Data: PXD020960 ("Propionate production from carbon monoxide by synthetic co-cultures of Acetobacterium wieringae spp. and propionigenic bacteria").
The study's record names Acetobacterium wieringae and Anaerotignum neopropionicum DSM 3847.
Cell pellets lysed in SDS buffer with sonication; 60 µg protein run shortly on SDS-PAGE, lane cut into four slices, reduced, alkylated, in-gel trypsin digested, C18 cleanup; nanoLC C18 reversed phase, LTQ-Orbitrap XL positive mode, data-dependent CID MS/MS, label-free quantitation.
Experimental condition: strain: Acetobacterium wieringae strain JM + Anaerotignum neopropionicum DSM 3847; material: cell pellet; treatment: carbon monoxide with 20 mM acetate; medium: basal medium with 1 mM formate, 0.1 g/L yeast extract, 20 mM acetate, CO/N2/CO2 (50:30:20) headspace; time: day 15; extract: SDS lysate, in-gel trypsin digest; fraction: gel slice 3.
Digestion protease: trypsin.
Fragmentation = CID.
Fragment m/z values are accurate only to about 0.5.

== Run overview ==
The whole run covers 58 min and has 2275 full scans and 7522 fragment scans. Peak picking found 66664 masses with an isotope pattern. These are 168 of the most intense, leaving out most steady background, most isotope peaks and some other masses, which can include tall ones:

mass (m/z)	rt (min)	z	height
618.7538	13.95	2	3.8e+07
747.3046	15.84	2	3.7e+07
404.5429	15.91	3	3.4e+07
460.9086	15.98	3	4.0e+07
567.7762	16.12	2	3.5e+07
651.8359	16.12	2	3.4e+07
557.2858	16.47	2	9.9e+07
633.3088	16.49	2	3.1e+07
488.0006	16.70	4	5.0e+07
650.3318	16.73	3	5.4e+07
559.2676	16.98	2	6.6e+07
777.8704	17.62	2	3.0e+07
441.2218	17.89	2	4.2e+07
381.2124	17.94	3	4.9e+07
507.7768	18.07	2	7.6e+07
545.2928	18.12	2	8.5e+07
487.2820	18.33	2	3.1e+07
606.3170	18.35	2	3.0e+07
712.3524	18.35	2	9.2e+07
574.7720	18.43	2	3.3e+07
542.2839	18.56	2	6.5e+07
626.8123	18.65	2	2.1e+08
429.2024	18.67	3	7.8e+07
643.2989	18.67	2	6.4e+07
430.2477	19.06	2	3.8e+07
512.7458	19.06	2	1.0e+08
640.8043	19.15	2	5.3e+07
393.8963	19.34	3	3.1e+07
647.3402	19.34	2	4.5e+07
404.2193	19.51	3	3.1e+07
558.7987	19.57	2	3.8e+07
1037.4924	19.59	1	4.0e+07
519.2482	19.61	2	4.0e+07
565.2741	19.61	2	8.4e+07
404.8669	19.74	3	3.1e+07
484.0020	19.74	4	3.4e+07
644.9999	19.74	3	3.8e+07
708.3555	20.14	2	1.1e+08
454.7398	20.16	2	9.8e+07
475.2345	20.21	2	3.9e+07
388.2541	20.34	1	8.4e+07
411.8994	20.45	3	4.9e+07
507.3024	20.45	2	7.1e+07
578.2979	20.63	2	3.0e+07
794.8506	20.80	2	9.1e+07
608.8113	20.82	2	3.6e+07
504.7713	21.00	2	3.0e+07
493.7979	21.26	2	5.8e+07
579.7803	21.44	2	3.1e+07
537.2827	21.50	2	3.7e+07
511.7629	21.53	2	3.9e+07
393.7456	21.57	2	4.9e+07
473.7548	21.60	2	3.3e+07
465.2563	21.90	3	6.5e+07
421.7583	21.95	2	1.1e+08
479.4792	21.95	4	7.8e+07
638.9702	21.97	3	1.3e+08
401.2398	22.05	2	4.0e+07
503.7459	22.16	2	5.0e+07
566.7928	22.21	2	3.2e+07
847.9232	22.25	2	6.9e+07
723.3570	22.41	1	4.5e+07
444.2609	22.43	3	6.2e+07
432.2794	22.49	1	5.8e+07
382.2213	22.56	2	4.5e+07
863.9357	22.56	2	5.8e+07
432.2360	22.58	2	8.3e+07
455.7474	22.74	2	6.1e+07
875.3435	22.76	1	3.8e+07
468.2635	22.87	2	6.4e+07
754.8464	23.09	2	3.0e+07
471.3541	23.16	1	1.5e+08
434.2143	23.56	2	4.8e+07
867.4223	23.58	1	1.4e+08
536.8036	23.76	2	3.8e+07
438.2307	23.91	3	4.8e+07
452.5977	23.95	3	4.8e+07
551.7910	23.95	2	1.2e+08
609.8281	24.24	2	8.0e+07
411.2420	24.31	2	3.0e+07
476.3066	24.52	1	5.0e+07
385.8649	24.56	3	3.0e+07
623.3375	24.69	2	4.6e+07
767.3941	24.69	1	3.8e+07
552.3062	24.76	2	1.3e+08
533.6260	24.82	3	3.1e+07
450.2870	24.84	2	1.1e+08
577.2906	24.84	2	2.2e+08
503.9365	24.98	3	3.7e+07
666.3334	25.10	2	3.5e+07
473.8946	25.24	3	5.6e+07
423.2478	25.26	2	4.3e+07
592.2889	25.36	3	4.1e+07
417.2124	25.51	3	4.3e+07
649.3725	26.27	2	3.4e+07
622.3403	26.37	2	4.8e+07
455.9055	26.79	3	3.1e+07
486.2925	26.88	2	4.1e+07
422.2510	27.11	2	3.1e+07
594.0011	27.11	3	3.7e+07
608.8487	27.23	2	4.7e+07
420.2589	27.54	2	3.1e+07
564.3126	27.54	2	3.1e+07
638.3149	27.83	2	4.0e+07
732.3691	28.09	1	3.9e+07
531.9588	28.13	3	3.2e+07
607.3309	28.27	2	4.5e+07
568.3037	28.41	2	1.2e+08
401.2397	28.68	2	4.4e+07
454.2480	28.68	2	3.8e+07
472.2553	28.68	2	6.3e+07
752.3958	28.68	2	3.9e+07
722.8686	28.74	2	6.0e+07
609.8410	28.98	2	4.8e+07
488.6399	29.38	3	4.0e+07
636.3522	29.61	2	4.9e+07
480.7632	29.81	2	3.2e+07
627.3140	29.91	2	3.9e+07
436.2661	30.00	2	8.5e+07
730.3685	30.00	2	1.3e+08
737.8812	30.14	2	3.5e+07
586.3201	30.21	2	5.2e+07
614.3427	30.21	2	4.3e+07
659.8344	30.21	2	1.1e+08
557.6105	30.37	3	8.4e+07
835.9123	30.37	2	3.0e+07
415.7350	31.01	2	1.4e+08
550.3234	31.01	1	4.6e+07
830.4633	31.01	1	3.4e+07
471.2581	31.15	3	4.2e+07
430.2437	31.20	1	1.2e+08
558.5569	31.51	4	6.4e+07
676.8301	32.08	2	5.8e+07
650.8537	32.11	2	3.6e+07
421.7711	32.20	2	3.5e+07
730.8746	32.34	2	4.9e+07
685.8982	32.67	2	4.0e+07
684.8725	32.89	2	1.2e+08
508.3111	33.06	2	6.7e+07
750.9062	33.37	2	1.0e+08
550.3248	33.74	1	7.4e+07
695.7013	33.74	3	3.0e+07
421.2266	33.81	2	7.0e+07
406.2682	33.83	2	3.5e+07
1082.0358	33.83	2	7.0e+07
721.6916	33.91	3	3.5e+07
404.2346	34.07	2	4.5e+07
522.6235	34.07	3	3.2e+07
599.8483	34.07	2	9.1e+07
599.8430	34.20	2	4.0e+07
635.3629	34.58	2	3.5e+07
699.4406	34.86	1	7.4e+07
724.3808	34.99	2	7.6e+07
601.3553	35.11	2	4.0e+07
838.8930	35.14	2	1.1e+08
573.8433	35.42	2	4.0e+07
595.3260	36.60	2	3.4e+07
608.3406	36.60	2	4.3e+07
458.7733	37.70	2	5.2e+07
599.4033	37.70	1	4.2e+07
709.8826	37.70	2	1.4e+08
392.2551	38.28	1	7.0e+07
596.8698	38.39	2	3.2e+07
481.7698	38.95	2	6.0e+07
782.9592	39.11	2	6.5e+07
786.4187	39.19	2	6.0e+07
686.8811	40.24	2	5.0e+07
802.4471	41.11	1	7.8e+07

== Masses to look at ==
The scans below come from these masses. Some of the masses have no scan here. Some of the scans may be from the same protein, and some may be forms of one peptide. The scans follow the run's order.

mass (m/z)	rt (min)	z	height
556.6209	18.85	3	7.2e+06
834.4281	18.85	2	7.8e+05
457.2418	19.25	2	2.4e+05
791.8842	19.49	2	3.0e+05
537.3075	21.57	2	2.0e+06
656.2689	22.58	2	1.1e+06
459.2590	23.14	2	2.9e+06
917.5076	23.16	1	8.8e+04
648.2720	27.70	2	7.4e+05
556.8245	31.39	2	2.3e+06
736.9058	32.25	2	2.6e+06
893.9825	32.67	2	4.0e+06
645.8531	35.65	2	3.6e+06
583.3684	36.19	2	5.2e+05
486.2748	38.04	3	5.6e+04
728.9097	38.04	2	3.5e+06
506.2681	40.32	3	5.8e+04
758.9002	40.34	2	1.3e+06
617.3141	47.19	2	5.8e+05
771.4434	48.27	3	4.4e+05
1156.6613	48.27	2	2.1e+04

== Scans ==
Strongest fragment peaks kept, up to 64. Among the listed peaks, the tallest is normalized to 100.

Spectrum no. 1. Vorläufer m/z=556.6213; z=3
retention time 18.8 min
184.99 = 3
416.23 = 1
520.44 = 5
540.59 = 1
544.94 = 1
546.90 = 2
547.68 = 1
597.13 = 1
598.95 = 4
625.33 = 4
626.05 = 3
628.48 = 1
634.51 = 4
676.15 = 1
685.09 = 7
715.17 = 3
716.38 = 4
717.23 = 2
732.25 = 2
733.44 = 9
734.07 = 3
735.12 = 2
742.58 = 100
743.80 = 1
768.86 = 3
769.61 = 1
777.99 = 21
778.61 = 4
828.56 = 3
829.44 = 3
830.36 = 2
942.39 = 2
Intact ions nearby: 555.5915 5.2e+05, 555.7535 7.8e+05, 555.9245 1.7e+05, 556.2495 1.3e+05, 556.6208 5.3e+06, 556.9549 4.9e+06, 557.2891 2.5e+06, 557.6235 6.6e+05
Annotated peaks: 184.99: b2, 598.95: y10^2, 625.33: y11-18^2, 634.51: y11^2, 685.09: y12^2, 733.44: y13-18^2, 742.58: y13^2, 768.86: y14-18^2, 777.99: y14^2
Putative IDs:
1. LADTATTEKYNEAIK - 0.90

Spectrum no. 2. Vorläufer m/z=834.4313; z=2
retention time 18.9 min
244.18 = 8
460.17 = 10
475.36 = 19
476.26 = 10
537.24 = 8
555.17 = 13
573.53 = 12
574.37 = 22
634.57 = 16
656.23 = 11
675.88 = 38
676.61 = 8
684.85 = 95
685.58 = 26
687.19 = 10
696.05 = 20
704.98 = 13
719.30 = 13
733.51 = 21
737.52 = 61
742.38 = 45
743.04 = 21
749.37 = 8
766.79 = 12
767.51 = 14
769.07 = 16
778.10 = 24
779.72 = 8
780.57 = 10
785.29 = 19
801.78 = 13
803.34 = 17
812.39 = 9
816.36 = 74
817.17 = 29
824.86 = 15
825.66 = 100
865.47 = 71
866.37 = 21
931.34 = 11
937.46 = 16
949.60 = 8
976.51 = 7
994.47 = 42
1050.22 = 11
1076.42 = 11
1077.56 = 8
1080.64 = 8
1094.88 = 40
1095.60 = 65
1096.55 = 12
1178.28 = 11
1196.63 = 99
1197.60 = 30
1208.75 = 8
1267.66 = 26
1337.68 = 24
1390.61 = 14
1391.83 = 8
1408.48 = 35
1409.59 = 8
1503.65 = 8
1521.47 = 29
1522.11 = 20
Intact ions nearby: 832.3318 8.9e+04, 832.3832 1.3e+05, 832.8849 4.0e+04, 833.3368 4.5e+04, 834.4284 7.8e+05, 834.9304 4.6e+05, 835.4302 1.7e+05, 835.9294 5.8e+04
The same neutral mass as scan 1, at another charge and at about the same time. The peaks in common include scan 1's y11^2, y12^2, y13^2 and y14^2.
Annotated peaks: 460.17: y4, 555.17: b6-18, 573.53: b6, 574.37: y5, 634.57: y11^2, 656.23: b7-18, 684.85: y12^2, 704.98: b13^2, 719.30: y6-18, 737.52: y6, 742.38: y13^2, 769.07: y14-18^2, 778.10: y14^2, 785.29: b8-18, 803.34: b8, 825.66: precursor-18^2, 865.47: y7, 866.37: y7+i, 931.34: b9, 976.51: y8-18, 994.47: y8, 1076.42: b10-18, 1095.60: y9, 1096.55: y9+i, 1196.63: y10, 1197.60: y10+i, 1208.75: b11, 1267.66: y11, 1337.68: b12, 1390.61: b13-18, 1408.48: b13, 1409.59: b13+i, 1503.65: b14-18
Putative IDs:
1. LADTATTEKYNEAIK - 0.99

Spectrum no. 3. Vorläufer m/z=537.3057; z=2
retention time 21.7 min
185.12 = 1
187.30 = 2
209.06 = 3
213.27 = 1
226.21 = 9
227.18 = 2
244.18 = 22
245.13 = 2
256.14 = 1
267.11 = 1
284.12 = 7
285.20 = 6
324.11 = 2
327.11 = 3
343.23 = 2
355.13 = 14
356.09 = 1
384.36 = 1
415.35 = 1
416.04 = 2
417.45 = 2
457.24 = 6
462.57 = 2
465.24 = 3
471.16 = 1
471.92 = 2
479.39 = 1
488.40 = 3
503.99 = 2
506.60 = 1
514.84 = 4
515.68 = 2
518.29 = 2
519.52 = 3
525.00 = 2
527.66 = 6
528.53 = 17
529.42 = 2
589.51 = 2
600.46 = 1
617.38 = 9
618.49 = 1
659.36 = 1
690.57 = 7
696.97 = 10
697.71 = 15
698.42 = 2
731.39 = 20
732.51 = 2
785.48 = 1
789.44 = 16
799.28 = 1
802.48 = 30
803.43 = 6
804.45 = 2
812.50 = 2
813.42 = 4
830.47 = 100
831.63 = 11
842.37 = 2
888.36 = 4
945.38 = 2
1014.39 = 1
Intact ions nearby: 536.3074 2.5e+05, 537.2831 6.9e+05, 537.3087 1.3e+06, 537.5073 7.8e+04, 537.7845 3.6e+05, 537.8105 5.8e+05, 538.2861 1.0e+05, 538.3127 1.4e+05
Annotated peaks: 226.21: y2-18, 244.18: y2, 457.24: y4, 488.40: b4, 528.53: precursor-18^2, 617.38: b5, 618.49: b5+i, 731.39: b6, 732.51: b6+i, 802.48: a7, 813.42: b7-17, 830.47: b7, 831.63: b7+i
Putative IDs:
1. RLFAENVPK - 0.90

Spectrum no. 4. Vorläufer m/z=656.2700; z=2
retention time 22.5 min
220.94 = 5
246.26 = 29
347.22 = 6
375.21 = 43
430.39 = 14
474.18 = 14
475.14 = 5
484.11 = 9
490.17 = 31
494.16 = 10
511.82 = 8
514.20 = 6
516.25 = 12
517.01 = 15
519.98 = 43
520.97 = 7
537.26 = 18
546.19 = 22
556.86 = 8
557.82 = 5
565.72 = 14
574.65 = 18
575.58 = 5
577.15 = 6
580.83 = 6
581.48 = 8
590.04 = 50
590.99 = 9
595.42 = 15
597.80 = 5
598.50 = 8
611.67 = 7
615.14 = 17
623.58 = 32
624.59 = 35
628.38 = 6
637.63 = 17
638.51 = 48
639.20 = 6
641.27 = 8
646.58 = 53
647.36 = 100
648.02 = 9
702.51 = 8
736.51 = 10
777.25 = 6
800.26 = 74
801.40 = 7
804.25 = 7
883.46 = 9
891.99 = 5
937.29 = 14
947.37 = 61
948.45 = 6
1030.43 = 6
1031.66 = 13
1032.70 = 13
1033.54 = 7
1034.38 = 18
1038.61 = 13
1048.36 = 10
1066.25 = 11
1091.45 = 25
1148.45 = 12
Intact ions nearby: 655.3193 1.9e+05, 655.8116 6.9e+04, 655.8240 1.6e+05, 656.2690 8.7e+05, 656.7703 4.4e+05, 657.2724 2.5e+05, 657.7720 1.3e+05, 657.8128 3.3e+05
Annotated peaks: 220.94: b2, 246.26: y2, 347.22: b4-18, 375.21: y3, 474.18: y7^2, 490.17: y4, 494.16: b5-18, 537.26: y9-18^2, 546.19: y9^2, 565.72: y10-18^2, 574.65: y10^2, 641.27: b6-18, 647.36: precursor-18^2, 800.26: y6, 801.40: y6+i, 804.25: b7-18, 937.29: b8, 947.37: y7, 948.45: y7+i, 1034.38: y8, 1048.36: b9-18, 1066.25: b9, 1091.45: y9, 1148.45: y10
Putative IDs:
1. YGGSFM[Oxidation]YDEAR - 0.99

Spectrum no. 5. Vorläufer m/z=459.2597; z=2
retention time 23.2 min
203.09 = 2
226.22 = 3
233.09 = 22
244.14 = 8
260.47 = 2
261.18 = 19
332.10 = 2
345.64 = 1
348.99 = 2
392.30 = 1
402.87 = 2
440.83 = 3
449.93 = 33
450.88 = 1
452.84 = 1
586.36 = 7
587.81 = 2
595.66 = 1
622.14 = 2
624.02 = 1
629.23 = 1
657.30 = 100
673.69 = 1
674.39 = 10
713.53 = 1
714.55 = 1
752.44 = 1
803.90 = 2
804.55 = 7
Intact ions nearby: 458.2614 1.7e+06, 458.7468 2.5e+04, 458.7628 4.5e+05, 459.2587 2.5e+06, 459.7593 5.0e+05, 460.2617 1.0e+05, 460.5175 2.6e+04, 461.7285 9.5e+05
Relative to scan 3, the neutral mass is about 156.09 Da lighter. Shared peaks include that scan's y2. Shifted by that mass: scan 3's b4 to 332.10 (b3 here), b7 to 674.39 (b6 here).
Annotated peaks: 226.22: y2-18, 233.09: a2, 244.14: y2, 261.18: b2, 332.10: b3, 449.93: precursor-18^2, 586.36: y5, 657.30: y6, 674.39: b6, 804.55: y7
Putative IDs:
1. LFAENVPK - 0.98

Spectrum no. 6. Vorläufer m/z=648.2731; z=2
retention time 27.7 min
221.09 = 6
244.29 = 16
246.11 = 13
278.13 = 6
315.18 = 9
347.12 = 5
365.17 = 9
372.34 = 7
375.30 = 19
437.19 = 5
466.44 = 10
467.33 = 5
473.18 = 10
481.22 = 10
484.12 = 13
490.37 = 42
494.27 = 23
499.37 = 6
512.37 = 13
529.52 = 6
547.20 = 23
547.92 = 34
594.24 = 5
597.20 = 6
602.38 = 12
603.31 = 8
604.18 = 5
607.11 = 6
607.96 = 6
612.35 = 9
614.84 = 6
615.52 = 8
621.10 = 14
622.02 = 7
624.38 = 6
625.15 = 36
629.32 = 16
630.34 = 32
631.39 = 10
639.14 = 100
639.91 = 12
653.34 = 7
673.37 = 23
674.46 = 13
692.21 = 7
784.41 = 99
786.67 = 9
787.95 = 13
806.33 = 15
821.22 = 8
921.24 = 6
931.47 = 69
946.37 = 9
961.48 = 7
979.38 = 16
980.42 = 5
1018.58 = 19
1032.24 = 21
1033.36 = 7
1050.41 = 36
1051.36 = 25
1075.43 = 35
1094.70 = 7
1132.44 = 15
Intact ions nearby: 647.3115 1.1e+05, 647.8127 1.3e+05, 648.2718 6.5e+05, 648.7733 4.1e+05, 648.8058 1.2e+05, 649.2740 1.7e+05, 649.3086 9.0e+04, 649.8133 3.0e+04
Compared with scan 4, this peptide measures about 15.99 Da lighter. The peaks in common include scan 4's b2, y2, y3 and y4. Shifted by that mass, divided by the ion's charge: that scan's b8 to 921.24, b9 to 1050.41, y6 to 784.41, y7 to 931.47, y7^2 to 466.44.
Annotated peaks: 221.09: b2, 246.11: y2, 278.13: b3, 347.12: b4-18, 365.17: b4, 375.30: y3, 466.44: y7^2, 473.18: y4-17, 490.37: y4, 494.27: b5-18, 512.37: b5, 625.15: b6-18, 639.14: precursor-18^2, 653.34: y5, 784.41: y6, 806.33: b7, 921.24: b8, 931.47: y7, 1018.58: y8, 1050.41: b9, 1051.36: b9+i, 1075.43: y9, 1132.44: y10
Putative IDs:
1. YGGSFMYDEAR - 0.99

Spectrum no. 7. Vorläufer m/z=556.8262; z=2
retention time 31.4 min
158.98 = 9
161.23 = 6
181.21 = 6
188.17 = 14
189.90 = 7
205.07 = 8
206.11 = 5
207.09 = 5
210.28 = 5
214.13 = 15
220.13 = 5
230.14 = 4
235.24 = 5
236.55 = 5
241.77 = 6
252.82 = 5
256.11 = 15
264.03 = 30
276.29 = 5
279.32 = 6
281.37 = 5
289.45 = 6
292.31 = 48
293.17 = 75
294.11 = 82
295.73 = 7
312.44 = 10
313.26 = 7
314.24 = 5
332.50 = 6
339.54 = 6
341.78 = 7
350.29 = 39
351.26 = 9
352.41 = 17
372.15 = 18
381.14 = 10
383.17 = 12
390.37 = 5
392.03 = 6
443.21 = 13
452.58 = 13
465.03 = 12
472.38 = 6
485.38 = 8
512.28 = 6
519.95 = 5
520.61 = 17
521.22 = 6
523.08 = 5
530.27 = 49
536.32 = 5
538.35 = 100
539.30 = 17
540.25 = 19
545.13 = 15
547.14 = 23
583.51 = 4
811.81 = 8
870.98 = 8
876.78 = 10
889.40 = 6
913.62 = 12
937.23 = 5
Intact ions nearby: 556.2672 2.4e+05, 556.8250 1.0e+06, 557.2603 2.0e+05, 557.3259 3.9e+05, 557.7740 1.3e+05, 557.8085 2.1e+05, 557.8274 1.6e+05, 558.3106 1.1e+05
Annotated peaks: nothing assigned
Putative IDs: not identified

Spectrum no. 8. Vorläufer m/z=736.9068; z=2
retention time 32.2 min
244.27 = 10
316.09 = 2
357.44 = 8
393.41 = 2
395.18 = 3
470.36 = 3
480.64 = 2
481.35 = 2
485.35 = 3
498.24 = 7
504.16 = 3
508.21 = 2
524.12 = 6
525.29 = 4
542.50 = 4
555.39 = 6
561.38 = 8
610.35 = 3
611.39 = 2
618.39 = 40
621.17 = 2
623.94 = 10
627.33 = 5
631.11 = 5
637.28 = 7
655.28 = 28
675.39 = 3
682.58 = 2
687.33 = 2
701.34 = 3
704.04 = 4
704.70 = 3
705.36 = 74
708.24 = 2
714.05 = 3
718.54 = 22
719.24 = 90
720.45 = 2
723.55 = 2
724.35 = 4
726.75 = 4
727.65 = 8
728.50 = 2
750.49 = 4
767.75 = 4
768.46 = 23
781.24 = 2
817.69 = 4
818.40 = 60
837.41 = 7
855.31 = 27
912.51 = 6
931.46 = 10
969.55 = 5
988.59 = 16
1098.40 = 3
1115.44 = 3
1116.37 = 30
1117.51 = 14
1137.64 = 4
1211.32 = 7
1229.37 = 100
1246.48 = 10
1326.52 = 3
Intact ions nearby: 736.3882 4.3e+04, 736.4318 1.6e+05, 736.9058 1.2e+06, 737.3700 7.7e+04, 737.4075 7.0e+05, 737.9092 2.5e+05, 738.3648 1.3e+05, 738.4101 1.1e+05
Annotated peaks: 244.27: y2, 357.44: y3, 485.35: b4, 504.16: y4, 524.12: b5-18, 561.38: y5, 618.39: y6, 623.94: y12^2, 627.33: a6, 637.28: b6-18, 655.28: b6, 687.33: y7-18, 705.36: y7, 727.65: precursor-18^2, 750.49: b7-18, 768.46: b7, 818.40: y8, 837.41: b8-18, 855.31: b8, 912.51: b9, 931.46: y9, 969.55: b10, 988.59: y10, 1098.40: b11-18, 1116.37: b11, 1229.37: b12, 1246.48: y12, 1326.52: b13
Putative IDs:
1. LIEEGIISGGM[Oxidation]IPK - 0.99

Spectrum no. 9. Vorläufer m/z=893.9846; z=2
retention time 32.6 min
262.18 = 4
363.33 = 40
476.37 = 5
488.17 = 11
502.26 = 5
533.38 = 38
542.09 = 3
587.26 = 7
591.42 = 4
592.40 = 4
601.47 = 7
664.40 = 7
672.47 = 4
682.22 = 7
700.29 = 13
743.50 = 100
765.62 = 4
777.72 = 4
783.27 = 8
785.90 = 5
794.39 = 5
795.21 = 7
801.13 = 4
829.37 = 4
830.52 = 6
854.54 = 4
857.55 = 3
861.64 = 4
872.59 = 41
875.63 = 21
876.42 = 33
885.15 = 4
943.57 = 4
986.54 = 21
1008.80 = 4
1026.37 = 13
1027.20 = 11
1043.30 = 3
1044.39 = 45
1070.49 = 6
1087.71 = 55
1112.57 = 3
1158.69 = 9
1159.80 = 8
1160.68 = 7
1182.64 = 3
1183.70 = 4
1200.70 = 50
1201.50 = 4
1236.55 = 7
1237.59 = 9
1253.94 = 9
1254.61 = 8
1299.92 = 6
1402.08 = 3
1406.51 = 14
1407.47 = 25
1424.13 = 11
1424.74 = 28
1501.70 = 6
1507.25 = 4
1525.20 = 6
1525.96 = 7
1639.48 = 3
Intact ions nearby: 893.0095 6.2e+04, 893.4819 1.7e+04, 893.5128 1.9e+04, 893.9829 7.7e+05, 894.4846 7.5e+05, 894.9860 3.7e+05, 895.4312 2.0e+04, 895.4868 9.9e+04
Annotated peaks: 262.18: y2, 363.33: y3, 476.37: y4, 488.17: b5, 533.38: y5, 587.26: b6, 672.47: a7, 700.29: b7, 743.50: y7, 795.21: y15^2, 854.54: y8-18, 872.59: y8, 885.15: precursor-18^2, 986.54: y9, 1026.37: b10-18, 1044.39: b10, 1070.49: y10-17, 1087.71: y10, 1182.64: y11-18, 1183.70: y11-17, 1200.70: y11, 1201.50: y11+i, 1236.55: b12-18, 1237.59: b12-17, 1254.61: b12, 1299.92: y12, 1424.74: b14, 1501.70: y14, 1525.96: b15
Putative IDs:
1. VVSSDVLTNEPIGITSR - 0.99

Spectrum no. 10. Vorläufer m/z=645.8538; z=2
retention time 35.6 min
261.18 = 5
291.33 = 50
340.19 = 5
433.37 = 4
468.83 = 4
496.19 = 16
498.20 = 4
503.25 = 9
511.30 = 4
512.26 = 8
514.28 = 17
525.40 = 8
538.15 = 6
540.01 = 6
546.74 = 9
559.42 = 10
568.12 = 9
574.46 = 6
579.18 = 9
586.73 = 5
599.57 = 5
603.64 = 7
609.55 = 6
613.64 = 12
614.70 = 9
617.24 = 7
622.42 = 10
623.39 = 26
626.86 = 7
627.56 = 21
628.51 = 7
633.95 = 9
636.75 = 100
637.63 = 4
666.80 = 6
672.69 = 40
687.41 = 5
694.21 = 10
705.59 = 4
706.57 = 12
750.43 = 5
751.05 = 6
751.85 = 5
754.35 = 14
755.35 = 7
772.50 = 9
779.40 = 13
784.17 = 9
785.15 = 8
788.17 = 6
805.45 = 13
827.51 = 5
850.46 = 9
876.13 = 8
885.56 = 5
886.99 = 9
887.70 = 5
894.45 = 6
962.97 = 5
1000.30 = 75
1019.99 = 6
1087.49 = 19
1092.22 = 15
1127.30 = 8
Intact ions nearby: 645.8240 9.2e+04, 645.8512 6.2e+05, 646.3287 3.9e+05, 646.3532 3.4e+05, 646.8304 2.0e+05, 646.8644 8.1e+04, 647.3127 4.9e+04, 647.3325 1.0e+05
Annotated peaks: 291.33: y3, 503.25: y5, 512.26: b5, 546.74: y10^2, 623.39: b6-18, 636.75: precursor-18^2, 779.40: y7, 788.17: b7, 850.46: y8, 1000.30: b9, 1087.49: b10
Putative IDs:
1. VVEIAEM[Oxidation]VLSGK - 0.99

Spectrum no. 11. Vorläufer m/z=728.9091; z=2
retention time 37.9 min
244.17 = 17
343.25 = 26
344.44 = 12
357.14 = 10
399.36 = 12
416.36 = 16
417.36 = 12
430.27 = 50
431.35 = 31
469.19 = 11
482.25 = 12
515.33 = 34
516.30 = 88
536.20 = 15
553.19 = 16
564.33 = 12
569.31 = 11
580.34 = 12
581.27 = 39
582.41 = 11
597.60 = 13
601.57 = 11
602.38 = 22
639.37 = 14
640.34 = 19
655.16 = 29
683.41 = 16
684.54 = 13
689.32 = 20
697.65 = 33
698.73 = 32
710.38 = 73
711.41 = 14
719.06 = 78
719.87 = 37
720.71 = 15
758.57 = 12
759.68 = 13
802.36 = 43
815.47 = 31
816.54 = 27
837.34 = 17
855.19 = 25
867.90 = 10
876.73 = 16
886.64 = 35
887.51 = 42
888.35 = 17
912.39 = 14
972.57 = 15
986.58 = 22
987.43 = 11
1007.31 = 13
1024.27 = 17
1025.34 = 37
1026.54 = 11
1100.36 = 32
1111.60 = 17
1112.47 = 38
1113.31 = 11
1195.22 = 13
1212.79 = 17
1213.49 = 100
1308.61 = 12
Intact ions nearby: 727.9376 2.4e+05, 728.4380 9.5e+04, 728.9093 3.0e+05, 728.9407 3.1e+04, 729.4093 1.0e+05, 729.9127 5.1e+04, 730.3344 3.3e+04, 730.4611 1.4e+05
Against scan 8, this peptide measures about 16.00 Da lighter. Recurring here: scan 8's b6, b8, b9, y2 and y3. Moved by the same mass: scan 8's b11 to 1100.36, b12 to 1213.49, y6 to 602.38, y7 to 689.32, y8 to 802.36.
Annotated peaks: 244.17: y2, 357.14: y3, 602.38: y6, 655.16: b6, 689.32: y7, 802.36: y8, 837.34: b8-18, 855.19: b8, 912.39: b9, 972.57: y10, 1100.36: b11, 1213.49: b12
Putative IDs:
1. LIEEGIISGGMIPK - 0.99

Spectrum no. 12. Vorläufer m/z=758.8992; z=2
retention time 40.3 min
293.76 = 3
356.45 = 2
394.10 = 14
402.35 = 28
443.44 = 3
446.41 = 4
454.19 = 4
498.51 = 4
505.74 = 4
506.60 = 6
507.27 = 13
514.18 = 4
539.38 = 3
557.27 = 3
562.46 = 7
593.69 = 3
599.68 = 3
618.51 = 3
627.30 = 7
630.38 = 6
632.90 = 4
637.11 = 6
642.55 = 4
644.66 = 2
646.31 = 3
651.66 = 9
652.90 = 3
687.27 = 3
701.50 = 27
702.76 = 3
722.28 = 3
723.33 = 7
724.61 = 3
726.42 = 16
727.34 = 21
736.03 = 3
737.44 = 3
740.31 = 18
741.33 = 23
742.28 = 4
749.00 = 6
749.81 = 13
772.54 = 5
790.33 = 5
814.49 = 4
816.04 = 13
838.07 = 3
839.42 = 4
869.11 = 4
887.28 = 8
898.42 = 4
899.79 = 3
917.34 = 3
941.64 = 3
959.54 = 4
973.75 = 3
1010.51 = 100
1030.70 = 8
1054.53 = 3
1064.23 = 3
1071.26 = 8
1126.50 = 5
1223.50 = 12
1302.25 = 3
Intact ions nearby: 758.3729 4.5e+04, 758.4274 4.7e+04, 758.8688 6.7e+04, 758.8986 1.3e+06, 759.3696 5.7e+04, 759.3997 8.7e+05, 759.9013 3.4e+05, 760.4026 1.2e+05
Annotated peaks: 394.10: b3, 402.35: y4-18, 507.27: b4, 630.38: y6, 701.50: y7 or y13^2, 749.81: precursor-18^2, 814.49: y8, 887.28: b8, 1010.51: y10
Putative IDs:
1. DDYLPVIAPIGTDK - 0.90

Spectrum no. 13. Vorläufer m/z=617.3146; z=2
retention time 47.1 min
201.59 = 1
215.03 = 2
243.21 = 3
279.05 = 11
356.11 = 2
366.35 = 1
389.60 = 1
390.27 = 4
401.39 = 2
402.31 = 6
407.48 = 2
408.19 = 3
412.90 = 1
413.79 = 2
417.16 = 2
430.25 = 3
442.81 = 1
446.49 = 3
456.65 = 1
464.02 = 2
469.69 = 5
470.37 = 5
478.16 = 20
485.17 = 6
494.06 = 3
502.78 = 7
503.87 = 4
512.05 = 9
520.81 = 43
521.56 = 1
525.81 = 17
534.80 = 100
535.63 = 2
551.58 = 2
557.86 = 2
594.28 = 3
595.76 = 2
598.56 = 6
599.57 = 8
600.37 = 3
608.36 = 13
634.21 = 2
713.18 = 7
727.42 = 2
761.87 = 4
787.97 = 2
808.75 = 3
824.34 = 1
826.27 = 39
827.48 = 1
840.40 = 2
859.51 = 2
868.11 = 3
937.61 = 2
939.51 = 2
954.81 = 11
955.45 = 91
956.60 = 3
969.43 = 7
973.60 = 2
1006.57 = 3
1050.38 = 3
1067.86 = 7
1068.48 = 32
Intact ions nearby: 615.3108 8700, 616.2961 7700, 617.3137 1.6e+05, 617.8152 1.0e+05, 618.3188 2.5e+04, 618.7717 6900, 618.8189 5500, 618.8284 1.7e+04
Annotated peaks: 279.05: y2, 408.19: y3, 478.16: b8^2, 525.81: b9-18^2, 534.80: b9^2, 608.36: precursor-18^2, 713.18: b6, 826.27: b7, 955.45: b8, 956.60: b8+i, 1050.38: b9-18, 1068.48: b9
Putative IDs:
1. VEHSM[Oxidation]LLELF - 0.99

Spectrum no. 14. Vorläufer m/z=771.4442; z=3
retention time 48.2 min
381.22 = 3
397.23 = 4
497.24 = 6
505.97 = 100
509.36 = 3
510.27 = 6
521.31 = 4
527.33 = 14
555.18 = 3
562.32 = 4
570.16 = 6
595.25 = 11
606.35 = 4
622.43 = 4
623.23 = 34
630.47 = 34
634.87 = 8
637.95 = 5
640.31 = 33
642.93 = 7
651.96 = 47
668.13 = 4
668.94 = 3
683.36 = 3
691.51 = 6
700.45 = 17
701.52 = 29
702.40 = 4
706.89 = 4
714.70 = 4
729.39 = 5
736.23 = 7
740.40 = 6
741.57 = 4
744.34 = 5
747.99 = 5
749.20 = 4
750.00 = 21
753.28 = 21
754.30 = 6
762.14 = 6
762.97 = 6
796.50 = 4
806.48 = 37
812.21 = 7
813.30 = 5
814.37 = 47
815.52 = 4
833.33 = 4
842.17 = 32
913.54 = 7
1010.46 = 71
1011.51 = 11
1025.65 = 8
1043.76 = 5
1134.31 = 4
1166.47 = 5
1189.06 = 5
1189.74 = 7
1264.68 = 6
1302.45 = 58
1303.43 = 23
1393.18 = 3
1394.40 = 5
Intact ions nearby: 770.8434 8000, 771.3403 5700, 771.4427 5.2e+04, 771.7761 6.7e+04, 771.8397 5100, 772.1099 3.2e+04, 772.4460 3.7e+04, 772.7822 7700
Against scan 12, the neutral mass is about 795.53 Da heavier. Recurring here: that scan's y6, y8 and y10. Moved by the same mass: that scan's b3 to 1189.74 (b10 here).
Annotated peaks: 505.97: y10^2, 527.33: a5, 562.32: y11^2, 595.25: b10^2, 630.47: y6, 634.87: y12-18^2, 651.96: b11^2, 683.36: y7-18, 700.45: b12^2, 701.52: y7 or y13^2, 750.00: b13^2 or y14-18^2, 806.48: b14^2, 814.37: y8, 815.52: y8+i, 842.17: b15^2, 913.54: y9, 1010.46: y10, 1011.51: y10+i, 1043.76: y19^2, 1189.74: b10
Putative IDs:
1. LLNTLLKDDYLPVIAPIGTDK - 0.99

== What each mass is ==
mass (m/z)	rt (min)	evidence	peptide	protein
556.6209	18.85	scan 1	LADTATTEKYNEAIK	Putative amino-acid ABC transporter-binding protein (A0A1F2PIY3)
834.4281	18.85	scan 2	LADTATTEKYNEAIK	Putative amino-acid ABC transporter-binding protein (A0A1F2PIY3)
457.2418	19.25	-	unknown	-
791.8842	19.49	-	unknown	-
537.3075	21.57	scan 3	RLFAENVPK	argB
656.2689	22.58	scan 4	YGGSFM[Oxidation]YDEAR	argB
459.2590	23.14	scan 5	LFAENVPK	argB
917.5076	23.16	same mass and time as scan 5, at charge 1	LFAENVPK	argB
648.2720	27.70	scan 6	YGGSFMYDEAR	argB
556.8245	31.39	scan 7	unknown	-
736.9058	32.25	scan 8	LIEEGIISGGM[Oxidation]IPK	argB
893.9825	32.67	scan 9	VVSSDVLTNEPIGITSR	Putative amino-acid ABC transporter-binding protein (A0A1F2PIY3)
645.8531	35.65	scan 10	VVEIAEM[Oxidation]VLSGK	argB
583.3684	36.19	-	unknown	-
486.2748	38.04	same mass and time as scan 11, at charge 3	LIEEGIISGGMIPK	argB
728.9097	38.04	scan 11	LIEEGIISGGMIPK	argB
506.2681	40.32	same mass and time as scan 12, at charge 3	DDYLPVIAPIGTDK	argB
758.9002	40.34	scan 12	DDYLPVIAPIGTDK	argB
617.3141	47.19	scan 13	VEHSM[Oxidation]LLELF	argB
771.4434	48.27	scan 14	LLNTLLKDDYLPVIAPIGTDK	argB
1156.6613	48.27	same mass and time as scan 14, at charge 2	LLNTLLKDDYLPVIAPIGTDK	argB

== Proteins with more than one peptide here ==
- Scans 1, 2 and 9: 2 peptides of Putative amino-acid ABC transporter-binding protein (ACWI_12070, A0A1F2PIY3, Acetobacterium wieringae). These scans cover residues 213-244 of its 276 residues.
- Scans 3, 4, 5, 6, 8, 10, 11, 12, 13 and 14: 8 peptides of Acetylglutamate kinase (argB, A0A1F2PIW9, Acetobacterium wieringae). These scans cover residues 30-40, 92-103, 155-175, 222-244 and 266-275 of its 289 residues.